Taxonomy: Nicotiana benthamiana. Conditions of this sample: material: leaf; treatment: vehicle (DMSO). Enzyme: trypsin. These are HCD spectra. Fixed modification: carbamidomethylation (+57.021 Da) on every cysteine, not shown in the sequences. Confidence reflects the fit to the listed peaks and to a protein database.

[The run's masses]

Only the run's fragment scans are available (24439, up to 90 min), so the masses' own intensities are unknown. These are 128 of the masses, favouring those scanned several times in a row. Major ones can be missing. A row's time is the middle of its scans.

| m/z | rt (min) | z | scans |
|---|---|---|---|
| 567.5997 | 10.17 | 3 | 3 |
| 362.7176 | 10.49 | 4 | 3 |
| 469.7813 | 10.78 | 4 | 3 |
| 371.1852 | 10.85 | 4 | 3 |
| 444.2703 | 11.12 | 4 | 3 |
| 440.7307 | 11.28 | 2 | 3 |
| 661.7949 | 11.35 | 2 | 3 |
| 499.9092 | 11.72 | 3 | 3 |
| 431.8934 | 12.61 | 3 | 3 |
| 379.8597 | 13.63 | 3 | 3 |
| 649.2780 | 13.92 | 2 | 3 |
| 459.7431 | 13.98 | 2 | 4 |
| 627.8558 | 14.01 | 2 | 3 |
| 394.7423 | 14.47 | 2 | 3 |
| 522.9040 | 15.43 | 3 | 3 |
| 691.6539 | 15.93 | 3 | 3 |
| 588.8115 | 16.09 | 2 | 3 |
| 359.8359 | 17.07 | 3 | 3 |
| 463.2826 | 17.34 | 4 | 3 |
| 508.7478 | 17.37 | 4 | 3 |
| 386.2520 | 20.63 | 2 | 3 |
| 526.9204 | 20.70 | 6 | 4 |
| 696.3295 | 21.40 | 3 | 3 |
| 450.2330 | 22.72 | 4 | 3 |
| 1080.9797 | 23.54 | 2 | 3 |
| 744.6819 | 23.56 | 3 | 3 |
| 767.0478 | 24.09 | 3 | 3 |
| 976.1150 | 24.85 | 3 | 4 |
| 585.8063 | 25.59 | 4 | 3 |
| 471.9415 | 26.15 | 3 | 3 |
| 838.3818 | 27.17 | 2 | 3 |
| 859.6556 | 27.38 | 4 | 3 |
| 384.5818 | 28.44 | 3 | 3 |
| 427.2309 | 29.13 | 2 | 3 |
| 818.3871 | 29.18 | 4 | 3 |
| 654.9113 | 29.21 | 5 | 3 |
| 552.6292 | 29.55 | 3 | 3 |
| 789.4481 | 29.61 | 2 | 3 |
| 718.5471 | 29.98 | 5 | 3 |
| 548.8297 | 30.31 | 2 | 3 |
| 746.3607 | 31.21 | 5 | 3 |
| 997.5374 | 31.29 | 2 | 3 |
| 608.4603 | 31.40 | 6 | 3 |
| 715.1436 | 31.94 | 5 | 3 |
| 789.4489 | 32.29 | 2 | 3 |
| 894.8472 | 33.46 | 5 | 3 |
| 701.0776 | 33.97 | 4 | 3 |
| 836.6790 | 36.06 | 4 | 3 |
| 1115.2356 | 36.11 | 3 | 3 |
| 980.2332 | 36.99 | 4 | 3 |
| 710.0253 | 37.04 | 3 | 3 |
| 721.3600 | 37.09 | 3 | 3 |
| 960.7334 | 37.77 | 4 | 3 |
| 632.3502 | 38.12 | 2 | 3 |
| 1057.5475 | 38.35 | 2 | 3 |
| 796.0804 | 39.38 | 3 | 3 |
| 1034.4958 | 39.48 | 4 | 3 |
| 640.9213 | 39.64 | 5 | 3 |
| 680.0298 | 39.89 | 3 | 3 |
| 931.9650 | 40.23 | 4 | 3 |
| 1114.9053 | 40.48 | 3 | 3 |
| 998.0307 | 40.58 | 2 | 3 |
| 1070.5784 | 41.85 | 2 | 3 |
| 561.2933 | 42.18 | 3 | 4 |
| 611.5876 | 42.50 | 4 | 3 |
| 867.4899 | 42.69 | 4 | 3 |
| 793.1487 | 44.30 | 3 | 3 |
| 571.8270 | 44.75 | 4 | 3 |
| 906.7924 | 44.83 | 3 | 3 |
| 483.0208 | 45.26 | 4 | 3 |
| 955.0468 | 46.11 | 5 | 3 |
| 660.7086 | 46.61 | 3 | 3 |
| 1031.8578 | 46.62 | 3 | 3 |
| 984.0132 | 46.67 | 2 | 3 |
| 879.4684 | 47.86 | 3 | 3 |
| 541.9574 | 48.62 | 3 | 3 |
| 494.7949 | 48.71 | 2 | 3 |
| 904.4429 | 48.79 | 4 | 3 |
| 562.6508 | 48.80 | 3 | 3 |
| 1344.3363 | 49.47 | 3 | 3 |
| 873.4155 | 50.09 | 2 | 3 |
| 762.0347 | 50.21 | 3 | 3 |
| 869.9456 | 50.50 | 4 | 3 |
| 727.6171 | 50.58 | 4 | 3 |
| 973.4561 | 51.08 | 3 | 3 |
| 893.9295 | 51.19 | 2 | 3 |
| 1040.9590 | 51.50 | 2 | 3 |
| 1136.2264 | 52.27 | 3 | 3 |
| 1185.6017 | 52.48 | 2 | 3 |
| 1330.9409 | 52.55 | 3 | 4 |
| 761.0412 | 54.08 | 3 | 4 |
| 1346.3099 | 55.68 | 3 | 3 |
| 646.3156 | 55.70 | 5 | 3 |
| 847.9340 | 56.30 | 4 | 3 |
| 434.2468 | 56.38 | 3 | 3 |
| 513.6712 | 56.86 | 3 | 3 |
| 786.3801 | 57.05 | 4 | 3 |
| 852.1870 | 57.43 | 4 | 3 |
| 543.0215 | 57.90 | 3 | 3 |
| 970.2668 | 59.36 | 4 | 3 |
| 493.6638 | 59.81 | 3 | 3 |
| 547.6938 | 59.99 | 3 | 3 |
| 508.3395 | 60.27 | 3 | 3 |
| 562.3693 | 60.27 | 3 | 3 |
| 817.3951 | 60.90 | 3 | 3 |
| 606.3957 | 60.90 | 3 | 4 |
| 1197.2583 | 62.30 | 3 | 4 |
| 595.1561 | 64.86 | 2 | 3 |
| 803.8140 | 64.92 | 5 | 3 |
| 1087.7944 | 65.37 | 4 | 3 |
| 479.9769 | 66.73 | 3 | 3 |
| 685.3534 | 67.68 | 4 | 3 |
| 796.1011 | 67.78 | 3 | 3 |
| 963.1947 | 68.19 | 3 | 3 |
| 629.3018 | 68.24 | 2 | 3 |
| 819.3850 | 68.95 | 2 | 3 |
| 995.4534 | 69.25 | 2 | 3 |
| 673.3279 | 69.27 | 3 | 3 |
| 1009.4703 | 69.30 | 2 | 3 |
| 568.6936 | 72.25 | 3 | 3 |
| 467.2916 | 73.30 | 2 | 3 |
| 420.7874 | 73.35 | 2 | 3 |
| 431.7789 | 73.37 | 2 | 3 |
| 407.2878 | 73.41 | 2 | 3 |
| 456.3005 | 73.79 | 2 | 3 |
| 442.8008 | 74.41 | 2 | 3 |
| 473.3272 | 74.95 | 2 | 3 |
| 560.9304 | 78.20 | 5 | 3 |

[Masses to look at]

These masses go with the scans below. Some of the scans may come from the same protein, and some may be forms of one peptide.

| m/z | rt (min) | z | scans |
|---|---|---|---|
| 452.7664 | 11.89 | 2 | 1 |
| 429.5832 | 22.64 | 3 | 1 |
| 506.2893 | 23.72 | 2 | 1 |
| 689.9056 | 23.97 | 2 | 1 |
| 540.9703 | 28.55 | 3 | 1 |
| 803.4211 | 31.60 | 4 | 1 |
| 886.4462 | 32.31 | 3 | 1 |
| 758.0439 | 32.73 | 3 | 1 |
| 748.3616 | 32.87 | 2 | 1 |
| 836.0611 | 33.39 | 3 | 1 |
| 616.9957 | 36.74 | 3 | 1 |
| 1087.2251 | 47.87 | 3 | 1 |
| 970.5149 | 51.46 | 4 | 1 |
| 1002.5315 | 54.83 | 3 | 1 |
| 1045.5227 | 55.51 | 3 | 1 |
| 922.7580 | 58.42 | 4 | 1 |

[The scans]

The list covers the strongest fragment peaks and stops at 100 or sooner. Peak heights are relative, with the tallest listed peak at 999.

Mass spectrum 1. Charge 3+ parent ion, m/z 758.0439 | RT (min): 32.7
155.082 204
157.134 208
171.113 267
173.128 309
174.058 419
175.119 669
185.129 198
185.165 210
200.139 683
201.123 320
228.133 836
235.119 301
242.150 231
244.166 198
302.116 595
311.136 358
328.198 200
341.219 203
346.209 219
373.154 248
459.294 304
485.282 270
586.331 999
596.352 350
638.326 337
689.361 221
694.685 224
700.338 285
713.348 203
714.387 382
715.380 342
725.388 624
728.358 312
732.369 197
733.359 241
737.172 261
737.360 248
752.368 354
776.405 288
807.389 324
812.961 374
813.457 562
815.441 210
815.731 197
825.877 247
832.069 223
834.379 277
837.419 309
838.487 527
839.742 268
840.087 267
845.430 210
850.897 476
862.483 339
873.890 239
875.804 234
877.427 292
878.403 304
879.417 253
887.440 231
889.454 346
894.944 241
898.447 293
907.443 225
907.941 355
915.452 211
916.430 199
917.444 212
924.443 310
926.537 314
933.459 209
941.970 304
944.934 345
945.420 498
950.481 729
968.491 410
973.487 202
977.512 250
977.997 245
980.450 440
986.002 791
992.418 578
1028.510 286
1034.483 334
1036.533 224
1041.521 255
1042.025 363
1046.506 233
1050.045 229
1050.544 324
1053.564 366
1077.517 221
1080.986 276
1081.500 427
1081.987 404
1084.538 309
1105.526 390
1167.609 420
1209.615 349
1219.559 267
Peak labels: 346.21 is y3, 459.29 is y4, 596.35 is y5, 725.39 is y6, 838.49 is y7, 1053.56 is y9, 1167.61 is y10, 950.48 is y16++, 986.00 is y17++, 1050.05 is y18++, 174.06 is b1, 302.12 is b2, 373.15 is b3, 992.42 is b8, 1105.53 is b9, 1219.56 is b10, 200.14 is y2-H2O, 201.12 is y2-NH3, 328.20 is y3-H2O, 1036.53 is y9-NH3, 689.36 is y12-NH3++, 898.45 is y15-NH3++, 941.97 is y16-NH3++, 977.51 is y17-NH3++, 1041.52 is y18-NH3++, 1077.52 is a9, 752.37 is p-NH3+++, 1042.03 is y18-NH3++ iso1, 1050.54 is y18++ iso1
Putative IDs:
1. [+42.0106]-MQASDRFNINSQLEHLQAK [high]
Source protein: Splicing factor subunit (LOC104212114, A0A1U7UZM1, Nicotiana sylvestris)

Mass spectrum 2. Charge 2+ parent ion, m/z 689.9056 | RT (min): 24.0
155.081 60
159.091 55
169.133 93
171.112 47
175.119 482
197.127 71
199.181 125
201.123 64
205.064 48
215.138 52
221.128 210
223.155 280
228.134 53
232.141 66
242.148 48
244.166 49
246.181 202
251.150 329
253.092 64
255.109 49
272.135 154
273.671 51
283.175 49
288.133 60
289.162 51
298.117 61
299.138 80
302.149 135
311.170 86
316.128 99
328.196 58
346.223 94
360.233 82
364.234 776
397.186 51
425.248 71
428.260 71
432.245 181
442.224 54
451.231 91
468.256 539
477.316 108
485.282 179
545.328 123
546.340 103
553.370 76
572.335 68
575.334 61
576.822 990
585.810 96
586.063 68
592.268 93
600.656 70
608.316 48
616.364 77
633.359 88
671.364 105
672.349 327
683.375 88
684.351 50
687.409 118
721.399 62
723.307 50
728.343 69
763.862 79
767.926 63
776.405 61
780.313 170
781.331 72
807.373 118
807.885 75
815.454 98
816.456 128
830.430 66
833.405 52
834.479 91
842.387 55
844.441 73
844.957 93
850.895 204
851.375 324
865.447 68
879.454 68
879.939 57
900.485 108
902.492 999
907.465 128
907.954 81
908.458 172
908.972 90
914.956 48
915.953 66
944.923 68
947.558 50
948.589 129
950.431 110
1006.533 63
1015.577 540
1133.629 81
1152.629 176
Peak labels: 246.18 is y2, 432.25 is y4, 545.33 is y5, 616.36 is y6, 687.41 is y7, 815.45 is y8, 902.49 is y9, 1015.58 is y10, 1152.63 is y11, 576.82 is y11++, 633.36 is y12++, 364.23 is b3, 477.32 is b4, 834.48 is b8, 947.56 is b9, 1133.63 is b11, 346.22 is b3-H2O, 546.34 is b5-H2O, 199.18 is a2, 242.15 is internal ALG
Putative IDs:
1. LIHISQAALGEVK [high]
Source protein: Histone deacetylase HDT1-like (LOC104212464, A0A1U7VDX6, Nicotiana sylvestris)

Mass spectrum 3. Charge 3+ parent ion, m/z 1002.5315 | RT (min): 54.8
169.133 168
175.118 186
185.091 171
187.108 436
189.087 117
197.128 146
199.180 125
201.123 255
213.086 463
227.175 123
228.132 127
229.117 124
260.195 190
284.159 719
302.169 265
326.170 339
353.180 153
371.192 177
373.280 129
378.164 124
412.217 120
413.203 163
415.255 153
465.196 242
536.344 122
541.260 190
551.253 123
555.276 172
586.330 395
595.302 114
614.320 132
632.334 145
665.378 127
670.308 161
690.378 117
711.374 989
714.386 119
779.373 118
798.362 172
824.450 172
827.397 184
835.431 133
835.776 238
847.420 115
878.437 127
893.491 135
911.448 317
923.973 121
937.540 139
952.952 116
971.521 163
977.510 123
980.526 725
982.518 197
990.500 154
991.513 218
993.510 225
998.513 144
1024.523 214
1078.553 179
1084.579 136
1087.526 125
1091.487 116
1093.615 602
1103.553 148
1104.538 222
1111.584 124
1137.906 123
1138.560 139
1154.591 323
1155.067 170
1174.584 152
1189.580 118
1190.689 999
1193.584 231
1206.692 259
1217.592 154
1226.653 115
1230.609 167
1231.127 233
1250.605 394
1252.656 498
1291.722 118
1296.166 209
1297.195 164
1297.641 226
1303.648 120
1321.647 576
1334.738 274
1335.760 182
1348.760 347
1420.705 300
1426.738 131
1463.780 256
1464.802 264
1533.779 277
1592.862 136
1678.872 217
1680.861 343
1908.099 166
Peak labels: 555.28 is y5, 977.51 is y9, 1078.55 is y10, 1193.58 is y11, 1250.61 is y12, 1321.65 is y13, 1420.71 is y14, 1533.78 is y15, 1680.86 is y16, 990.50 is y19++, 1154.59 is y22++, 1252.66 is y24++, 1296.17 is y25++, 189.09 is b2, 302.17 is b3, 415.26 is b4, 326.17 is y6-NH3++, 412.22 is y8-NH3++, 1303.65 is y13-H2O, 284.16 is b3-H2O, 228.13 is internal VAG, 371.19 is internal SPVS
Putative IDs:
1. STILSPVSQLADLFLVAGDTHATLYTGSK [high]
Source protein: Phosphoinositide phosphatase SAC9 isoform X1 (LOC107817952, A0AC58RSZ8, Nicotiana tabacum)

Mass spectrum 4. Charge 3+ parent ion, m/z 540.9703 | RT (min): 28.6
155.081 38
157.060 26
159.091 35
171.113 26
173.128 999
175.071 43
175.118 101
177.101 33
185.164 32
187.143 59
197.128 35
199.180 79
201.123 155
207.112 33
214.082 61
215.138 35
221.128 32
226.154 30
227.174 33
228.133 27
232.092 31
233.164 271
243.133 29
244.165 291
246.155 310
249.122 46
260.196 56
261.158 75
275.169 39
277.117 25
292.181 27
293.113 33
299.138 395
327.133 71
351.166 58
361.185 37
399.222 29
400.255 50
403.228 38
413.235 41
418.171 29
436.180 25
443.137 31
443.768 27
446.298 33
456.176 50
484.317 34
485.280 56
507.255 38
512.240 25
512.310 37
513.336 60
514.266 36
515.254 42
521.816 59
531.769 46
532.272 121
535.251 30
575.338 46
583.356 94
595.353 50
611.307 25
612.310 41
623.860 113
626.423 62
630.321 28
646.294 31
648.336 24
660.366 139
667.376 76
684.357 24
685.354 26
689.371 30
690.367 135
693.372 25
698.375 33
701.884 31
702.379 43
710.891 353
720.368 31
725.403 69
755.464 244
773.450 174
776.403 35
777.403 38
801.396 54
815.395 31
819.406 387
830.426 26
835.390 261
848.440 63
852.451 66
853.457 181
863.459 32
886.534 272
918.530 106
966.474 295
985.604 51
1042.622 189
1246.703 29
Peak labels: 275.17 is y3, 403.23 is y4, 532.27 is y5, 660.37 is y6, 773.45 is y7, 886.53 is y8, 443.77 is y8++, 985.60 is y9, 1042.62 is y10, 521.82 is y10++, 595.35 is y11++, 1246.70 is y12, 623.86 is y12++, 667.38 is y13++, 710.89 is y14++, 201.12 is b2, 702.38 is b14++, 514.27 is y5-H2O, 701.88 is y14-H2O++, 693.37 is b14-H2O++, 173.13 is a2, 214.08 is internal SSG-H2O, 232.09 is internal SSG, 361.19 is internal GFGV
Putative IDs:
1. SISSGFGVLLKEQGAK [high]
Source protein: Mitochondrial phosphate carrier protein 3, mitochondrial (LOC104246201, A0A1U7YLZ0, Nicotiana sylvestris)

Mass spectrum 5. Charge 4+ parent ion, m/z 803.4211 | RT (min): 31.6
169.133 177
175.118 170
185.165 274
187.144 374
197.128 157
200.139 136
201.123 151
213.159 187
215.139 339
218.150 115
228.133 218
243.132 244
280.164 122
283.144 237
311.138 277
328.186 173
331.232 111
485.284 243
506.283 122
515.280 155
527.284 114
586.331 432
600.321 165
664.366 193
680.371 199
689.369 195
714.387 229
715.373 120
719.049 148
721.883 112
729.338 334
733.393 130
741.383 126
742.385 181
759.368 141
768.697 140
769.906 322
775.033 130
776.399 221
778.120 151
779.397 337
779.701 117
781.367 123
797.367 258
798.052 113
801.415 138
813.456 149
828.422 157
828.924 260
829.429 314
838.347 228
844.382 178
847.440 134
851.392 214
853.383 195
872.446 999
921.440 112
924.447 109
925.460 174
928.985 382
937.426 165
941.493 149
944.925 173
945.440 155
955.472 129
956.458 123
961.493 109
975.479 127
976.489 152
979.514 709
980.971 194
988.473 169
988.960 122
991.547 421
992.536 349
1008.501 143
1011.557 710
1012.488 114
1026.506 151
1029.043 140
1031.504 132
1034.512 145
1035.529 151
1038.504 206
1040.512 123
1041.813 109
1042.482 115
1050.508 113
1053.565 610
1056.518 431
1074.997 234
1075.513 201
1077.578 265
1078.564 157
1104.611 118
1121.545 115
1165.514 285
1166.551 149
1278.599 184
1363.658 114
Peak labels: 218.15 is y2, 331.23 is y3, 664.37 is y13++, 721.88 is y14++, 779.40 is y15++, 828.92 is y16++, 872.45 is y17++, 928.99 is y18++, 979.51 is y19++, 1029.04 is y20++, 1077.58 is y21++, 961.49 is y28+++, 213.16 is b2, 328.19 is b3, 955.47 is b9, 1056.52 is b10, 200.14 is y2-H2O, 201.12 is y2-NH3, 515.28 is y5-H2O, 1038.50 is b10-H2O, 185.17 is a2, 829.43 is y16++ iso1
Putative IDs:
1. IVDPKTGDETPVTISVDDGIRPNASVSDLAK with an M+1 precursor [fairly high]
Source protein: acetyl-CoA C-acyltransferase (LOC104232816, A0A1U7X0N9, Nicotiana sylvestris)

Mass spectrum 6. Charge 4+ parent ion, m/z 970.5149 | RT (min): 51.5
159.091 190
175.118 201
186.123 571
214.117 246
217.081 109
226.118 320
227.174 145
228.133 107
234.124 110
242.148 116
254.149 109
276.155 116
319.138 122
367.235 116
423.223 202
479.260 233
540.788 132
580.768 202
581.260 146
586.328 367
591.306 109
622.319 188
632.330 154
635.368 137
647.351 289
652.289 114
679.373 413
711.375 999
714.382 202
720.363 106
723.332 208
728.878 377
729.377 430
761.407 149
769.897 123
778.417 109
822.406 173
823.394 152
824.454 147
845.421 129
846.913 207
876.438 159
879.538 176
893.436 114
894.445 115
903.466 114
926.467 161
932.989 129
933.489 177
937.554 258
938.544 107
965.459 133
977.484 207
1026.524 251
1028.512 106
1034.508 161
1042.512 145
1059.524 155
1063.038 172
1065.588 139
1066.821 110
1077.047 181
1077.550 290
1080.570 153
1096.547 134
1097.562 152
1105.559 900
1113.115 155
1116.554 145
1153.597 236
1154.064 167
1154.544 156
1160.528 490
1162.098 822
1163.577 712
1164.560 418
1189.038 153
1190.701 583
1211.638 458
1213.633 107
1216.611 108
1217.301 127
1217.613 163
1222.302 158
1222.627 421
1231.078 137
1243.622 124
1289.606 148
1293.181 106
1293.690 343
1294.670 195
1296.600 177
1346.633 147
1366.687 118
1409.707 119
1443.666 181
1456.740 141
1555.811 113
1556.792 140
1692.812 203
Peak labels: 276.16 is y2, 423.22 is y3, 635.37 is y5, 1028.51 is y8, 1366.69 is y11, 926.47 is y15++, 1026.52 is y17++, 1077.05 is y18++, 1105.56 is y19++, 1162.10 is y20++, 1211.64 is y21++, 1293.18 is y22++, 1222.30 is y32+++, 214.12 is b2, 879.54 is b8, 1065.59 is b10, 1293.69 is b12, 647.35 is b12++, 1456.74 is b13, 728.88 is b13++, 1555.81 is b14, 778.42 is b14++, 1096.55 is y19-H2O++, 1153.60 is y20-NH3++, 720.36 is b13-NH3++, 769.90 is b14-NH3++, 186.12 is a2, 729.38 is b13++ iso1, 1077.55 is y18++ iso1, 1222.63 is y32+++ iso1
Putative IDs:
1. NVPLRVTVGENNYVIGTLSAEERPQLMFDLVFEK with an M+1 precursor [fairly high]
Source protein: Histone deacetylase HDT1-like (LOC104212464, A0A1U7VDX6, Nicotiana sylvestris)

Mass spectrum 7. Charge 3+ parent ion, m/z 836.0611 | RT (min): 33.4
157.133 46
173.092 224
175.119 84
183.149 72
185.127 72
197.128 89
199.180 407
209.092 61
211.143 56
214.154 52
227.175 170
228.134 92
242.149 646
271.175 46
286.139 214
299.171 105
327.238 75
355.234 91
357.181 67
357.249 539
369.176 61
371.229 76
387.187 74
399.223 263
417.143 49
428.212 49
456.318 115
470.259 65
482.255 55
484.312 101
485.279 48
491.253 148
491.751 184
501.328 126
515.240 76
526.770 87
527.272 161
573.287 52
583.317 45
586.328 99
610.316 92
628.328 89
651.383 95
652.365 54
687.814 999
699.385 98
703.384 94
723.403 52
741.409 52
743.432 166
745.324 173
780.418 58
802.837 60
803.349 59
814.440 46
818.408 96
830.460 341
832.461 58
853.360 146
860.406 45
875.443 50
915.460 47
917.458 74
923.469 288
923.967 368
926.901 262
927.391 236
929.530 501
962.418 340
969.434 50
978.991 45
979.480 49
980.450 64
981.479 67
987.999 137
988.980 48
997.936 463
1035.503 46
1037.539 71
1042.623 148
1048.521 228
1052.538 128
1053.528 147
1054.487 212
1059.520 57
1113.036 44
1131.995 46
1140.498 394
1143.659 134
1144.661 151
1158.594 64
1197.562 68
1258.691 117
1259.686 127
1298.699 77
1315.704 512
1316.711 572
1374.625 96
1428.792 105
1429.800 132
Peak labels: 175.12 is y1, 501.33 is y4, 703.38 is y6, 818.41 is y7, 1374.63 is y12, 687.81 is y12++, 745.32 is y13++, 802.84 is y14++, 853.36 is y15++, 926.90 is y16++, 962.42 is y17++, 997.94 is y18++, 1054.49 is y19++, 1140.50 is y21++, 227.18 is b2, 399.22 is b4, 1132.00 is y21-NH3++, 199.18 is a2, 371.23 is a4, 286.14 is internal LGD
Putative IDs:
1. LLGDIAAFTDDPSEQDDSDARVR [high]
Source protein: Phosphoinositide phosphatase SAC9 isoform X1 (LOC107817952, A0AC58RSZ8, Nicotiana tabacum)

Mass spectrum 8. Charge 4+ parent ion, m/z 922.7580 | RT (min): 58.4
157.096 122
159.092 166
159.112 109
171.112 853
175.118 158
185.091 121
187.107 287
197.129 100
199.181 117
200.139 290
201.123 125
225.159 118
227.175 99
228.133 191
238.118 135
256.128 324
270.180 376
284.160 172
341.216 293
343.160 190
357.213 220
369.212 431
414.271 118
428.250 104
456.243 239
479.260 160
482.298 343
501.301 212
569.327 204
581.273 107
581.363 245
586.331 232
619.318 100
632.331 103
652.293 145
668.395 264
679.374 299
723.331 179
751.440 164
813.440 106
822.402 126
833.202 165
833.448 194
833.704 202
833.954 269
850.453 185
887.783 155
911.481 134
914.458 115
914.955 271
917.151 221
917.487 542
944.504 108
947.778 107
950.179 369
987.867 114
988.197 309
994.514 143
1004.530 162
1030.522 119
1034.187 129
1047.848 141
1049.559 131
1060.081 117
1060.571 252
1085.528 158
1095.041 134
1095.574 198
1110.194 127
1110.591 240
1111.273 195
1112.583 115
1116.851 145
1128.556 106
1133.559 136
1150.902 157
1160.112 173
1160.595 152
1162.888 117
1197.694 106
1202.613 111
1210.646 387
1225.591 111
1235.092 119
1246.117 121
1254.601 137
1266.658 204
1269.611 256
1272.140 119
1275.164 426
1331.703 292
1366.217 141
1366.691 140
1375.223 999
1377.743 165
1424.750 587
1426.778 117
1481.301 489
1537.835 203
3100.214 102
Peak labels: 159.11 is y3++, 414.27 is y4, 501.30 is y5, 751.44 is y7, 994.51 is y9, 1060.08 is y19++, 1160.11 is y21++, 1210.65 is y22++, 1275.16 is y23++, 850.45 is y23+++, 1331.70 is y24++, 1375.22 is y25++, 917.15 is y25+++, 1424.75 is y26++, 950.18 is y26+++, 1481.30 is y27++, 987.87 is y27+++, 1537.84 is y28++, 1110.59 is y31+++, 171.11 is b2, 270.18 is b3, 357.21 is b4, 200.14 is y2-H2O, 201.12 is y2-NH3, 1266.66 is y23-NH3++, 1366.22 is y25-H2O++, 1366.69 is y25-NH3++, 238.12 is internal PSA-H2O, 256.13 is internal PSA, 284.16 is internal VSP, 343.16 is internal SPSA, 369.21 is internal PSAI, 482.30 is internal PSAIL, 581.36 is internal PSAILV, 917.49 is y25+++ iso1, 988.20 is y27+++ iso1
Putative IDs:
1. AVVSPSAILVSIETEASQAVRIDEIIQDHISPVAK with an M+2 precursor [high]
Source protein: Red chlorophyll catabolite reductase, chloroplastic (LOC104239946, A0A1U7Y2K2, Nicotiana sylvestris)

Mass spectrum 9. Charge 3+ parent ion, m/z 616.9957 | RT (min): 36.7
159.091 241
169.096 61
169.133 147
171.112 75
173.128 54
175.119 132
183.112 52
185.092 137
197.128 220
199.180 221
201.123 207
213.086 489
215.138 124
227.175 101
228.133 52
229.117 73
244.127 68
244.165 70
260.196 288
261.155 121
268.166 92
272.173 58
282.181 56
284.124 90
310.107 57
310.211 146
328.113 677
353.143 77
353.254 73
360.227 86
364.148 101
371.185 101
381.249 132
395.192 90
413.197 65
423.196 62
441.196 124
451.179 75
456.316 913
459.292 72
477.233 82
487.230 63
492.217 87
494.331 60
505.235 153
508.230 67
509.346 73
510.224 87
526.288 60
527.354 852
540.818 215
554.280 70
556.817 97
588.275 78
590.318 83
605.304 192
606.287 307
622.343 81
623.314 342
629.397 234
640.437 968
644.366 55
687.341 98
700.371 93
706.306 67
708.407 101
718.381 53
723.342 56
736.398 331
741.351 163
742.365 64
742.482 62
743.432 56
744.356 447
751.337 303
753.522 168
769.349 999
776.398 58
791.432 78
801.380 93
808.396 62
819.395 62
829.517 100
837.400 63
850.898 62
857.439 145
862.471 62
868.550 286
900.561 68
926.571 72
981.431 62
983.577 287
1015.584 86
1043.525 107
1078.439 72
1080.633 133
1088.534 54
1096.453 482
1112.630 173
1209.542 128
Peak labels: 260.20 is y2, 456.32 is y4, 527.35 is y5, 640.44 is y6, 753.52 is y7, 868.55 is y8, 983.58 is y9, 1080.63 is y10, 540.82 is y10++, 622.34 is y11++, 505.24 is b5, 606.29 is b6, 769.35 is b7, 981.43 is b9, 1096.45 is b10, 1209.54 is b11, 487.23 is b5-H2O, 588.28 is b6-H2O, 751.34 is b7-H2O, 1078.44 is b10-H2O, 741.35 is a7, 169.10 is internal AP, 169.13 is internal PV-CO, 185.09 is internal PD-CO, 197.13 is internal PV, 199.18 is internal LL-CO, 201.12 is internal DL-CO, 213.09 is internal PD, 227.18 is internal LL, 229.12 is internal DL, 244.13 is internal KD, 268.17 is internal APV, 282.18 is internal LAP, 310.21 is internal PVL, 328.11 is internal PDD, 381.25 is internal LAPV, 441.20 is internal PDDL, 554.28 is internal PDDLL
Putative IDs:
1. GGFKDTYPDDLLAPVLK [high]
Source protein: acetyl-CoA C-acyltransferase (LOC104232816, A0A1U7X0N9, Nicotiana sylvestris)

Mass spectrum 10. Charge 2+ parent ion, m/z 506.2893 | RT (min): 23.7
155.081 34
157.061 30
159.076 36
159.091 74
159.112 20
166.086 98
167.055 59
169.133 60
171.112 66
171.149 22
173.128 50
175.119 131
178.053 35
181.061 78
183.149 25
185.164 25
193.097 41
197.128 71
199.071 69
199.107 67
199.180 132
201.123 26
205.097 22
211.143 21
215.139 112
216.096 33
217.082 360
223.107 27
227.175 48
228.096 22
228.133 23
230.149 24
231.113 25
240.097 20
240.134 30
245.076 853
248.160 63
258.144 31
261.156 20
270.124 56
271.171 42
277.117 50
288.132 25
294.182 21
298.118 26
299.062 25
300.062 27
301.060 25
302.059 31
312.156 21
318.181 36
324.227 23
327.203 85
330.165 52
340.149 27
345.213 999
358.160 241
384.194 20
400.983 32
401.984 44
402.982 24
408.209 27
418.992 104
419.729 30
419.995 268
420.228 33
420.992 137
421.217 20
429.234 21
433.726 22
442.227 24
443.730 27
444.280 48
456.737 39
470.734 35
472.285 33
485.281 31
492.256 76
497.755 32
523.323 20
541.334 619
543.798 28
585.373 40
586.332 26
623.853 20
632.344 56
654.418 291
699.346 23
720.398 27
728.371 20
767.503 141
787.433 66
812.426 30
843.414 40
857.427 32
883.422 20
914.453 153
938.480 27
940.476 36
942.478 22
Peak labels: 248.16 is y2, 345.21 is y3, 444.28 is y4, 541.33 is y5, 271.17 is y5++, 654.42 is y6, 767.50 is y7, 245.08 is b2, 358.16 is b3, 230.15 is y2-H2O, 327.20 is y3-H2O, 523.32 is y5-H2O, 340.15 is b3-H2O, 217.08 is a2, 330.17 is a3, 169.13 is internal PV-CO, 171.11 is internal PT-CO, 183.15 is internal IP-CO, 197.13 is internal PV, 199.11 is internal PT, 199.18 is internal II-CO, 211.14 is internal IP, 227.18 is internal II, 294.18 is internal PVP, 324.23 is internal IIP
Putative IDs:
1. DEIIPVPTK [high]
Source protein: acetyl-CoA C-acyltransferase (LOC104232816, A0A1U7X0N9, Nicotiana sylvestris)

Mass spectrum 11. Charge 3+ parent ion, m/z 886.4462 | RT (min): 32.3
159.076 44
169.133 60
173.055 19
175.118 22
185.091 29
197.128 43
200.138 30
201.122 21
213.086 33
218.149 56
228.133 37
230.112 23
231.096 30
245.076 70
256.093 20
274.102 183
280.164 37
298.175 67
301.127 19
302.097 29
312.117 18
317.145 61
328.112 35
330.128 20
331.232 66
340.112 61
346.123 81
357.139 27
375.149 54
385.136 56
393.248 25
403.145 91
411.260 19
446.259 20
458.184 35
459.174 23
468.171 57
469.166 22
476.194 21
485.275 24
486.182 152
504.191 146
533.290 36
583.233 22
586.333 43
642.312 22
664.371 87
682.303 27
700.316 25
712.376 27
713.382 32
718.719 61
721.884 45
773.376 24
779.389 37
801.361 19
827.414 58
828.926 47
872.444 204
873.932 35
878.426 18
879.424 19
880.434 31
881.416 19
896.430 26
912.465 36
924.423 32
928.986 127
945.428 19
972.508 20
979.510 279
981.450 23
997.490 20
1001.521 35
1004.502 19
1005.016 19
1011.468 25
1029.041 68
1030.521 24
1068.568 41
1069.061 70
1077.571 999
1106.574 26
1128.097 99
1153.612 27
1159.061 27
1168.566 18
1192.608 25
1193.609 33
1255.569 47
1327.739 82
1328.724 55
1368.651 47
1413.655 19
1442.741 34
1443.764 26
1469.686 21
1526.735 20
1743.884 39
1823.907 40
Peak labels: 218.15 is y2, 331.23 is y3, 446.26 is y4, 533.29 is y5, 1001.52 is y10, 1327.74 is y13, 664.37 is y13++, 1442.74 is y14, 721.88 is y14++, 779.39 is y15++, 828.93 is y16++, 1743.88 is y17, 872.44 is y17++, 928.99 is y18++, 979.51 is y19++, 1029.04 is y20++, 1077.57 is y21++, 1128.10 is y22++, 1192.61 is y23++, 159.08 is b2, 274.10 is b3, 403.15 is b4, 504.19 is b5, 700.32 is b7, 801.36 is b8, 200.14 is y2-H2O, 201.12 is y2-NH3, 1068.57 is y21-H2O++, 1069.06 is y21-NH3++, 256.09 is b3-H2O, 385.14 is b4-H2O, 486.18 is b5-H2O, 583.23 is b6-H2O, 682.30 is b7-H2O, 896.43 is b9-H2O, 375.15 is a4, 476.19 is a5, 880.43 is p-H2O+++, 169.13 is internal PV-CO, 173.06 is internal GD, 197.13 is internal PV, 213.09 is internal ET-H2O, 231.10 is internal ET, 245.08 is internal DE, 280.16 is internal TPV-H2O, 298.18 is internal TPV, 302.10 is internal GDE, 328.11 is internal DET-H2O, 330.13 is internal VDD, 346.12 is internal DET, 411.26 is internal PVTI
Putative IDs:
1. TGDETPVTISVDDGIRPNASVSDLAK [high]
Source protein: acetyl-CoA C-acyltransferase (LOC104232816, A0A1U7X0N9, Nicotiana sylvestris)

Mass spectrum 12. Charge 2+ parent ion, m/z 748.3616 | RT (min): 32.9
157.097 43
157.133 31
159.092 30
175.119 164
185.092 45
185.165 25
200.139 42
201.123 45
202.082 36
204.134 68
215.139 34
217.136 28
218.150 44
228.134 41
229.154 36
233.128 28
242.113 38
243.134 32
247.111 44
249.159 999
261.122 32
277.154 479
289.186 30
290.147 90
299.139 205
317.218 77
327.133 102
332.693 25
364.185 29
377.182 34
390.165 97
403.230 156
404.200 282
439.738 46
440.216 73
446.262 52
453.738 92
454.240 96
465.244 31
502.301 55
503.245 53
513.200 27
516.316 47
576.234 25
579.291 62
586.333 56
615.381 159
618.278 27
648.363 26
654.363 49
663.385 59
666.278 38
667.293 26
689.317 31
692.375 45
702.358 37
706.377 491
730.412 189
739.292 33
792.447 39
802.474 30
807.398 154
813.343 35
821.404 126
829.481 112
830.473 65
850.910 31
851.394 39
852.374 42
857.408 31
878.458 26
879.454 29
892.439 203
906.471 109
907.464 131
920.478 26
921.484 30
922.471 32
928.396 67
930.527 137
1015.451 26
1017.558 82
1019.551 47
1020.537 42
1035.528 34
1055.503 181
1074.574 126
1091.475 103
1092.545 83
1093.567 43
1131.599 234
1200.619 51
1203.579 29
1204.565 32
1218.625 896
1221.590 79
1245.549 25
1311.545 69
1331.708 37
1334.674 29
Peak labels: 204.13 is y2, 317.22 is y3, 446.26 is y4, 706.38 is y6, 821.40 is y7, 892.44 is y8, 1055.50 is y9, 277.15 is b2, 440.22 is b3, 249.16 is a2, 390.17 is internal PYE, 513.20 is internal YYAD
Putative IDs:
1. LYYYADPYELGK with an M+1 precursor [high]
Source protein: Phosphoinositide phosphatase SAC9 isoform X1 (LOC107817952, A0AC58RSZ8, Nicotiana tabacum)

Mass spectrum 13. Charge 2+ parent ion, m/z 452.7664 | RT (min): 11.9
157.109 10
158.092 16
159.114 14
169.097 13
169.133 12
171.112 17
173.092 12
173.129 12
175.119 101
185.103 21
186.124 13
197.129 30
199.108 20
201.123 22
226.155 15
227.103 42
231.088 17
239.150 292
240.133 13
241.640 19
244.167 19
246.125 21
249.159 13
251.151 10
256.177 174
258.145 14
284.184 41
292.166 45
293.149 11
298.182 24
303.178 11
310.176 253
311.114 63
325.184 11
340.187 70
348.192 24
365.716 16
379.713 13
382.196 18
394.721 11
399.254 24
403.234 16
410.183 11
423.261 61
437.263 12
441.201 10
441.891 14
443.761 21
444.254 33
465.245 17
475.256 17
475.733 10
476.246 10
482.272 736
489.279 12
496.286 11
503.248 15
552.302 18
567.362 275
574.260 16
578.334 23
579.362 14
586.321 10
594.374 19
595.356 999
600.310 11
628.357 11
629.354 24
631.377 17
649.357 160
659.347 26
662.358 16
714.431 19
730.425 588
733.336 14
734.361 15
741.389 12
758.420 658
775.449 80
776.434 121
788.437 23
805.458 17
Peak labels: 310.18 is y2, 423.26 is y3, 552.30 is y4, 649.36 is y5, 325.18 is y5++, 805.46 is y6, 403.23 is y6++, 256.18 is b2, 482.27 is b4, 241.64 is b4++, 595.36 is b5, 298.18 is b5++, 758.42 is b6, 379.71 is b6++, 292.17 is y2-H2O, 293.15 is y2-NH3, 788.44 is y6-NH3, 394.72 is y6-NH3++, 239.15 is b2-NH3, 465.25 is b4-NH3, 578.33 is b5-NH3, 741.39 is b6-NH3, 567.36 is a5, 730.43 is a6, 443.76 is p-H2O++, 444.25 is p-NH3++, 199.11 is internal PE-CO, 227.10 is internal PE, 340.19 is internal PEL, 496.29 is internal RPEL, 503.25 is internal PELY
Putative IDs:
1. VRPELYK [high]
Source protein: Histone deacetylase HDT1-like (LOC104212464, A0A1U7VDX6, Nicotiana sylvestris)

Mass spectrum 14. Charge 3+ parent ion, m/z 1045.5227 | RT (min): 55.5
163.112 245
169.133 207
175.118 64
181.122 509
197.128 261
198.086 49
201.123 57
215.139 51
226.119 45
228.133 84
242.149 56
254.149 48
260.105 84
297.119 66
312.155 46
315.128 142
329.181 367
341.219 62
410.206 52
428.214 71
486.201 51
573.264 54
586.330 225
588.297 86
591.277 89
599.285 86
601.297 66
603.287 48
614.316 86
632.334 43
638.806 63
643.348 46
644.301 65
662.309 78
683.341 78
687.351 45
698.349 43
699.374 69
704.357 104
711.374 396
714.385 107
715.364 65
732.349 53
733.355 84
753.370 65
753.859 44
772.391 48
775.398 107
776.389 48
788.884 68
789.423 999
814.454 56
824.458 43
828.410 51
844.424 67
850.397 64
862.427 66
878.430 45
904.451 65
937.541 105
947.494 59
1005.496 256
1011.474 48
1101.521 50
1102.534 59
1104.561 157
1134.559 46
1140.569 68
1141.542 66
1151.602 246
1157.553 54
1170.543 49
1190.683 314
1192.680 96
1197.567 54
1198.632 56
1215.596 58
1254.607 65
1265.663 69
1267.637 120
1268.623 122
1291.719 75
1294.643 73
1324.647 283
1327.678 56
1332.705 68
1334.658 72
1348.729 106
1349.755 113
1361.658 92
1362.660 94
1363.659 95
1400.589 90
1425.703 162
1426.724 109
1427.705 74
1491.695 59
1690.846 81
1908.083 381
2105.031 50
Peak labels: 789.42 is y6, 904.45 is y7, 1005.50 is y8, 1104.56 is y9, 1267.64 is y10, 1324.65 is y11, 1425.70 is y12, 315.13 is b3, 428.21 is b4, 591.28 is b5, 704.36 is b6, 775.40 is b7, 862.43 is b8, 1294.64 is b12, 1363.66 is b26++, 242.15 is y2-H2O, 772.39 is y6-NH3, 297.12 is b3-H2O, 410.21 is b4-H2O, 573.26 is b5-H2O, 844.42 is b8-H2O, 1690.85 is b17-NH3
Putative IDs:
1. EGQIYLASPYTAAASALTGYVTDPREFLQ with an M+2 precursor [high]
Source protein: 3-isopropylmalate dehydratase large subunit, chloroplastic-like (LOC107830165, A0AC58SN93, Nicotiana tabacum)

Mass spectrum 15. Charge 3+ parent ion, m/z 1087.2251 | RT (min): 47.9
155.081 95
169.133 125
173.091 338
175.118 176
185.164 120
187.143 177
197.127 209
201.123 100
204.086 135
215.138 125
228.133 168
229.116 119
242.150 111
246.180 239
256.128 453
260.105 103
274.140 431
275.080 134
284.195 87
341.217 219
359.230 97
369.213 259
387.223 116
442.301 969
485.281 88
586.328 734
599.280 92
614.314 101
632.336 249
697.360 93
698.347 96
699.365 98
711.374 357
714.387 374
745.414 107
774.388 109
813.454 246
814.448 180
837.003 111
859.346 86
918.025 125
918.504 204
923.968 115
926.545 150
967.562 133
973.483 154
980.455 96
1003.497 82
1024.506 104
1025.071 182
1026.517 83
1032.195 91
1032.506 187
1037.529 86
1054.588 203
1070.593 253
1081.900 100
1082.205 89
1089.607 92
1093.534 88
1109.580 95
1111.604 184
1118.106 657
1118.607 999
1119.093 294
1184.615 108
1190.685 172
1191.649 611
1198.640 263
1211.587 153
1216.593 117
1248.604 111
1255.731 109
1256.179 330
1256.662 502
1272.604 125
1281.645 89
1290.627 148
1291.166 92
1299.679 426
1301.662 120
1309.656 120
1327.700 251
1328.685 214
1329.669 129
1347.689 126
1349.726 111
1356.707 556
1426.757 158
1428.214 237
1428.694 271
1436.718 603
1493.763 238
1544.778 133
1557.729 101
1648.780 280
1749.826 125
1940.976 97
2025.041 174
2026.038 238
Peak labels: 246.18 is y2, 442.30 is y4, 1255.73 is y11, 918.03 is y15++, 967.56 is y16++, 1025.07 is y17++, 1089.61 is y18++, 1118.11 is y19++, 1191.65 is y20++, 1256.18 is y21++, 1299.68 is y22++, 1356.71 is y23++, 1436.72 is y24++, 173.09 is b2, 274.14 is b3, 387.22 is b4, 1109.58 is y19-NH3++, 1291.17 is y22-NH3++, 1347.69 is y23-H2O++, 1428.21 is y24-NH3++, 155.08 is b2-H2O, 256.13 is b3-H2O, 369.21 is b4-H2O, 859.35 is b8-H2O, 359.23 is a4, 1118.61 is y19++ iso1
Putative IDs:
1. TATLCNSEFGEDVYIFRPLQFNTLPVVK with an M+1 precursor [high]
Source protein: SNU114 homolog (LOC104242211, A0A1U7Y0V7, Nicotiana sylvestris)

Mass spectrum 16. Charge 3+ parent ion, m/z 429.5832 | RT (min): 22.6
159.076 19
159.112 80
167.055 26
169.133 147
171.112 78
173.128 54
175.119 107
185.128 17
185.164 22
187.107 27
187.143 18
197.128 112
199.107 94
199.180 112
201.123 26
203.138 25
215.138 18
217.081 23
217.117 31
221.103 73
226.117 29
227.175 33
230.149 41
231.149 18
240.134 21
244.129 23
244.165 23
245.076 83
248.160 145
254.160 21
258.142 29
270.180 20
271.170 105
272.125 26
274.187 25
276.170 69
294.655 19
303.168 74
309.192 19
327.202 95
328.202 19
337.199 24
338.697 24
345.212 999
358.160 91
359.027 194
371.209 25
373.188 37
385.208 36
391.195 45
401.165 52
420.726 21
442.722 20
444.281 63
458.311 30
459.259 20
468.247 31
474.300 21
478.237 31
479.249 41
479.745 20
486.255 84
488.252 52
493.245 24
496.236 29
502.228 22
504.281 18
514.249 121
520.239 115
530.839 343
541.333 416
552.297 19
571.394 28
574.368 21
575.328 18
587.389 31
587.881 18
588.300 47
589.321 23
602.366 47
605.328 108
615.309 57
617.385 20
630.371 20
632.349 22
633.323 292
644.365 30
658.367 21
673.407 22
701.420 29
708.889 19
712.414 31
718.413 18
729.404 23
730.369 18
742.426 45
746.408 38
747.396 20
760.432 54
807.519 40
Relative to scan 10, this peptide measures about 275.16 Da heavier. Shared peaks include scan 10's y2, y3, y4, y5 and y5++. Moved by the same mass: that scan's b2 to 520.24 (b4 here), b3 to 633.32 (b5 here).
Peak labels: 248.16 is y2, 345.21 is y3, 444.28 is y4, 541.33 is y5, 271.17 is y5++, 276.17 is b2, 391.20 is b3, 520.24 is b4, 633.32 is b5, 746.41 is b6, 230.15 is y2-H2O, 327.20 is y3-H2O, 373.19 is b3-H2O, 502.23 is b4-H2O, 615.31 is b5-H2O, 605.33 is a5, 718.41 is a6, 169.13 is internal PV-CO, 171.11 is internal PT-CO, 197.13 is internal PV, 199.11 is internal PT, 199.18 is internal II-CO, 217.08 is internal DE-CO, 227.18 is internal II, 244.13 is internal KD, 245.08 is internal DE, 358.16 is internal DEI, 486.26 is internal KDEI
Putative IDs:
1. FKDEIIPVPTK [high]
Source protein: acetyl-CoA C-acyltransferase (LOC104232816, A0A1U7X0N9, Nicotiana sylvestris)

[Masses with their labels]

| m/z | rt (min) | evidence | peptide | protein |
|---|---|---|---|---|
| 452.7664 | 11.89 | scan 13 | VRPELYK | Histone deacetylase HDT1-like (A0A1U7VDX6) |
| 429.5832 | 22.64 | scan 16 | FKDEIIPVPTK | acetyl-CoA C-acyltransferase (A0A1U7X0N9) |
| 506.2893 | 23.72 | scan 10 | DEIIPVPTK | acetyl-CoA C-acyltransferase (A0A1U7X0N9) |
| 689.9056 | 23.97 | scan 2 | LIHISQAALGEVK | Histone deacetylase HDT1-like (A0A1U7VDX6) |
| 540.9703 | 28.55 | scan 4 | SISSGFGVLLKEQGAK | Mitochondrial phosphate carrier protein 3, mitochondrial (A0A1U7YLZ0) |
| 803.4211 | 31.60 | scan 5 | IVDPKTGDETPVTISVDDGIRPNASVSDLAK with an M+1 precursor | acetyl-CoA C-acyltransferase (A0A1U7X0N9) |
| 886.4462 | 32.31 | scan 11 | TGDETPVTISVDDGIRPNASVSDLAK | acetyl-CoA C-acyltransferase (A0A1U7X0N9) |
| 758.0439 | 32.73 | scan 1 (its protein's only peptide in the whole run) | [+42.0106]-MQASDRFNINSQLEHLQAK | Splicing factor subunit (A0A1U7UZM1) (rests on one peptide) |
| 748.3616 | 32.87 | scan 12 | LYYYADPYELGK with an M+1 precursor | Phosphoinositide phosphatase SAC9 isoform X1 (A0AC58RSZ8) |
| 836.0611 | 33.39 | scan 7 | LLGDIAAFTDDPSEQDDSDARVR | Phosphoinositide phosphatase SAC9 isoform X1 (A0AC58RSZ8) |
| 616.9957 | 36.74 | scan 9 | GGFKDTYPDDLLAPVLK | acetyl-CoA C-acyltransferase (A0A1U7X0N9) |
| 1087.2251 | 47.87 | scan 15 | TATLCNSEFGEDVYIFRPLQFNTLPVVK with an M+1 precursor | SNU114 homolog (A0A1U7Y0V7) |
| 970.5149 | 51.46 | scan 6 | NVPLRVTVGENNYVIGTLSAEERPQLMFDLVFEK with an M+1 precursor | Histone deacetylase HDT1-like (A0A1U7VDX6) |
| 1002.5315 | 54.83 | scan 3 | STILSPVSQLADLFLVAGDTHATLYTGSK | Phosphoinositide phosphatase SAC9 isoform X1 (A0AC58RSZ8) |
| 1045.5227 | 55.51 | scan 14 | EGQIYLASPYTAAASALTGYVTDPREFLQ with an M+2 precursor | 3-isopropylmalate dehydratase large subunit, chloroplastic-like (A0AC58SN93) |
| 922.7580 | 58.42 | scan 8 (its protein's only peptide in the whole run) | AVVSPSAILVSIETEASQAVRIDEIIQDHISPVAK with an M+2 precursor | Red chlorophyll catabolite reductase, chloroplastic (A0A1U7Y2K2) (rests on one peptide) |

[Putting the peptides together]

- Scans 2, 6 and 13: 3 peptides of Histone deacetylase HDT1-like (LOC104212464, A0A1U7VDX6, Nicotiana sylvestris). These scans cover residues 16-35 and 42-75 of its 295 residues.
- Scans 3, 7 and 12: 3 peptides of Phosphoinositide phosphatase SAC9 isoform X1 (LOC107817952, A0AC58RSZ8, Nicotiana tabacum). These scans cover residues 558-586, 1564-1586 and 1600-1611 of its 1618 residues.
- Scans 5, 9, 10, 11 and 16: 5 peptides of acetyl-CoA C-acyltransferase (LOC104232816, A0A1U7X0N9, Nicotiana sylvestris). These scans cover residues 70-86 and 236-277 of its 464 residues.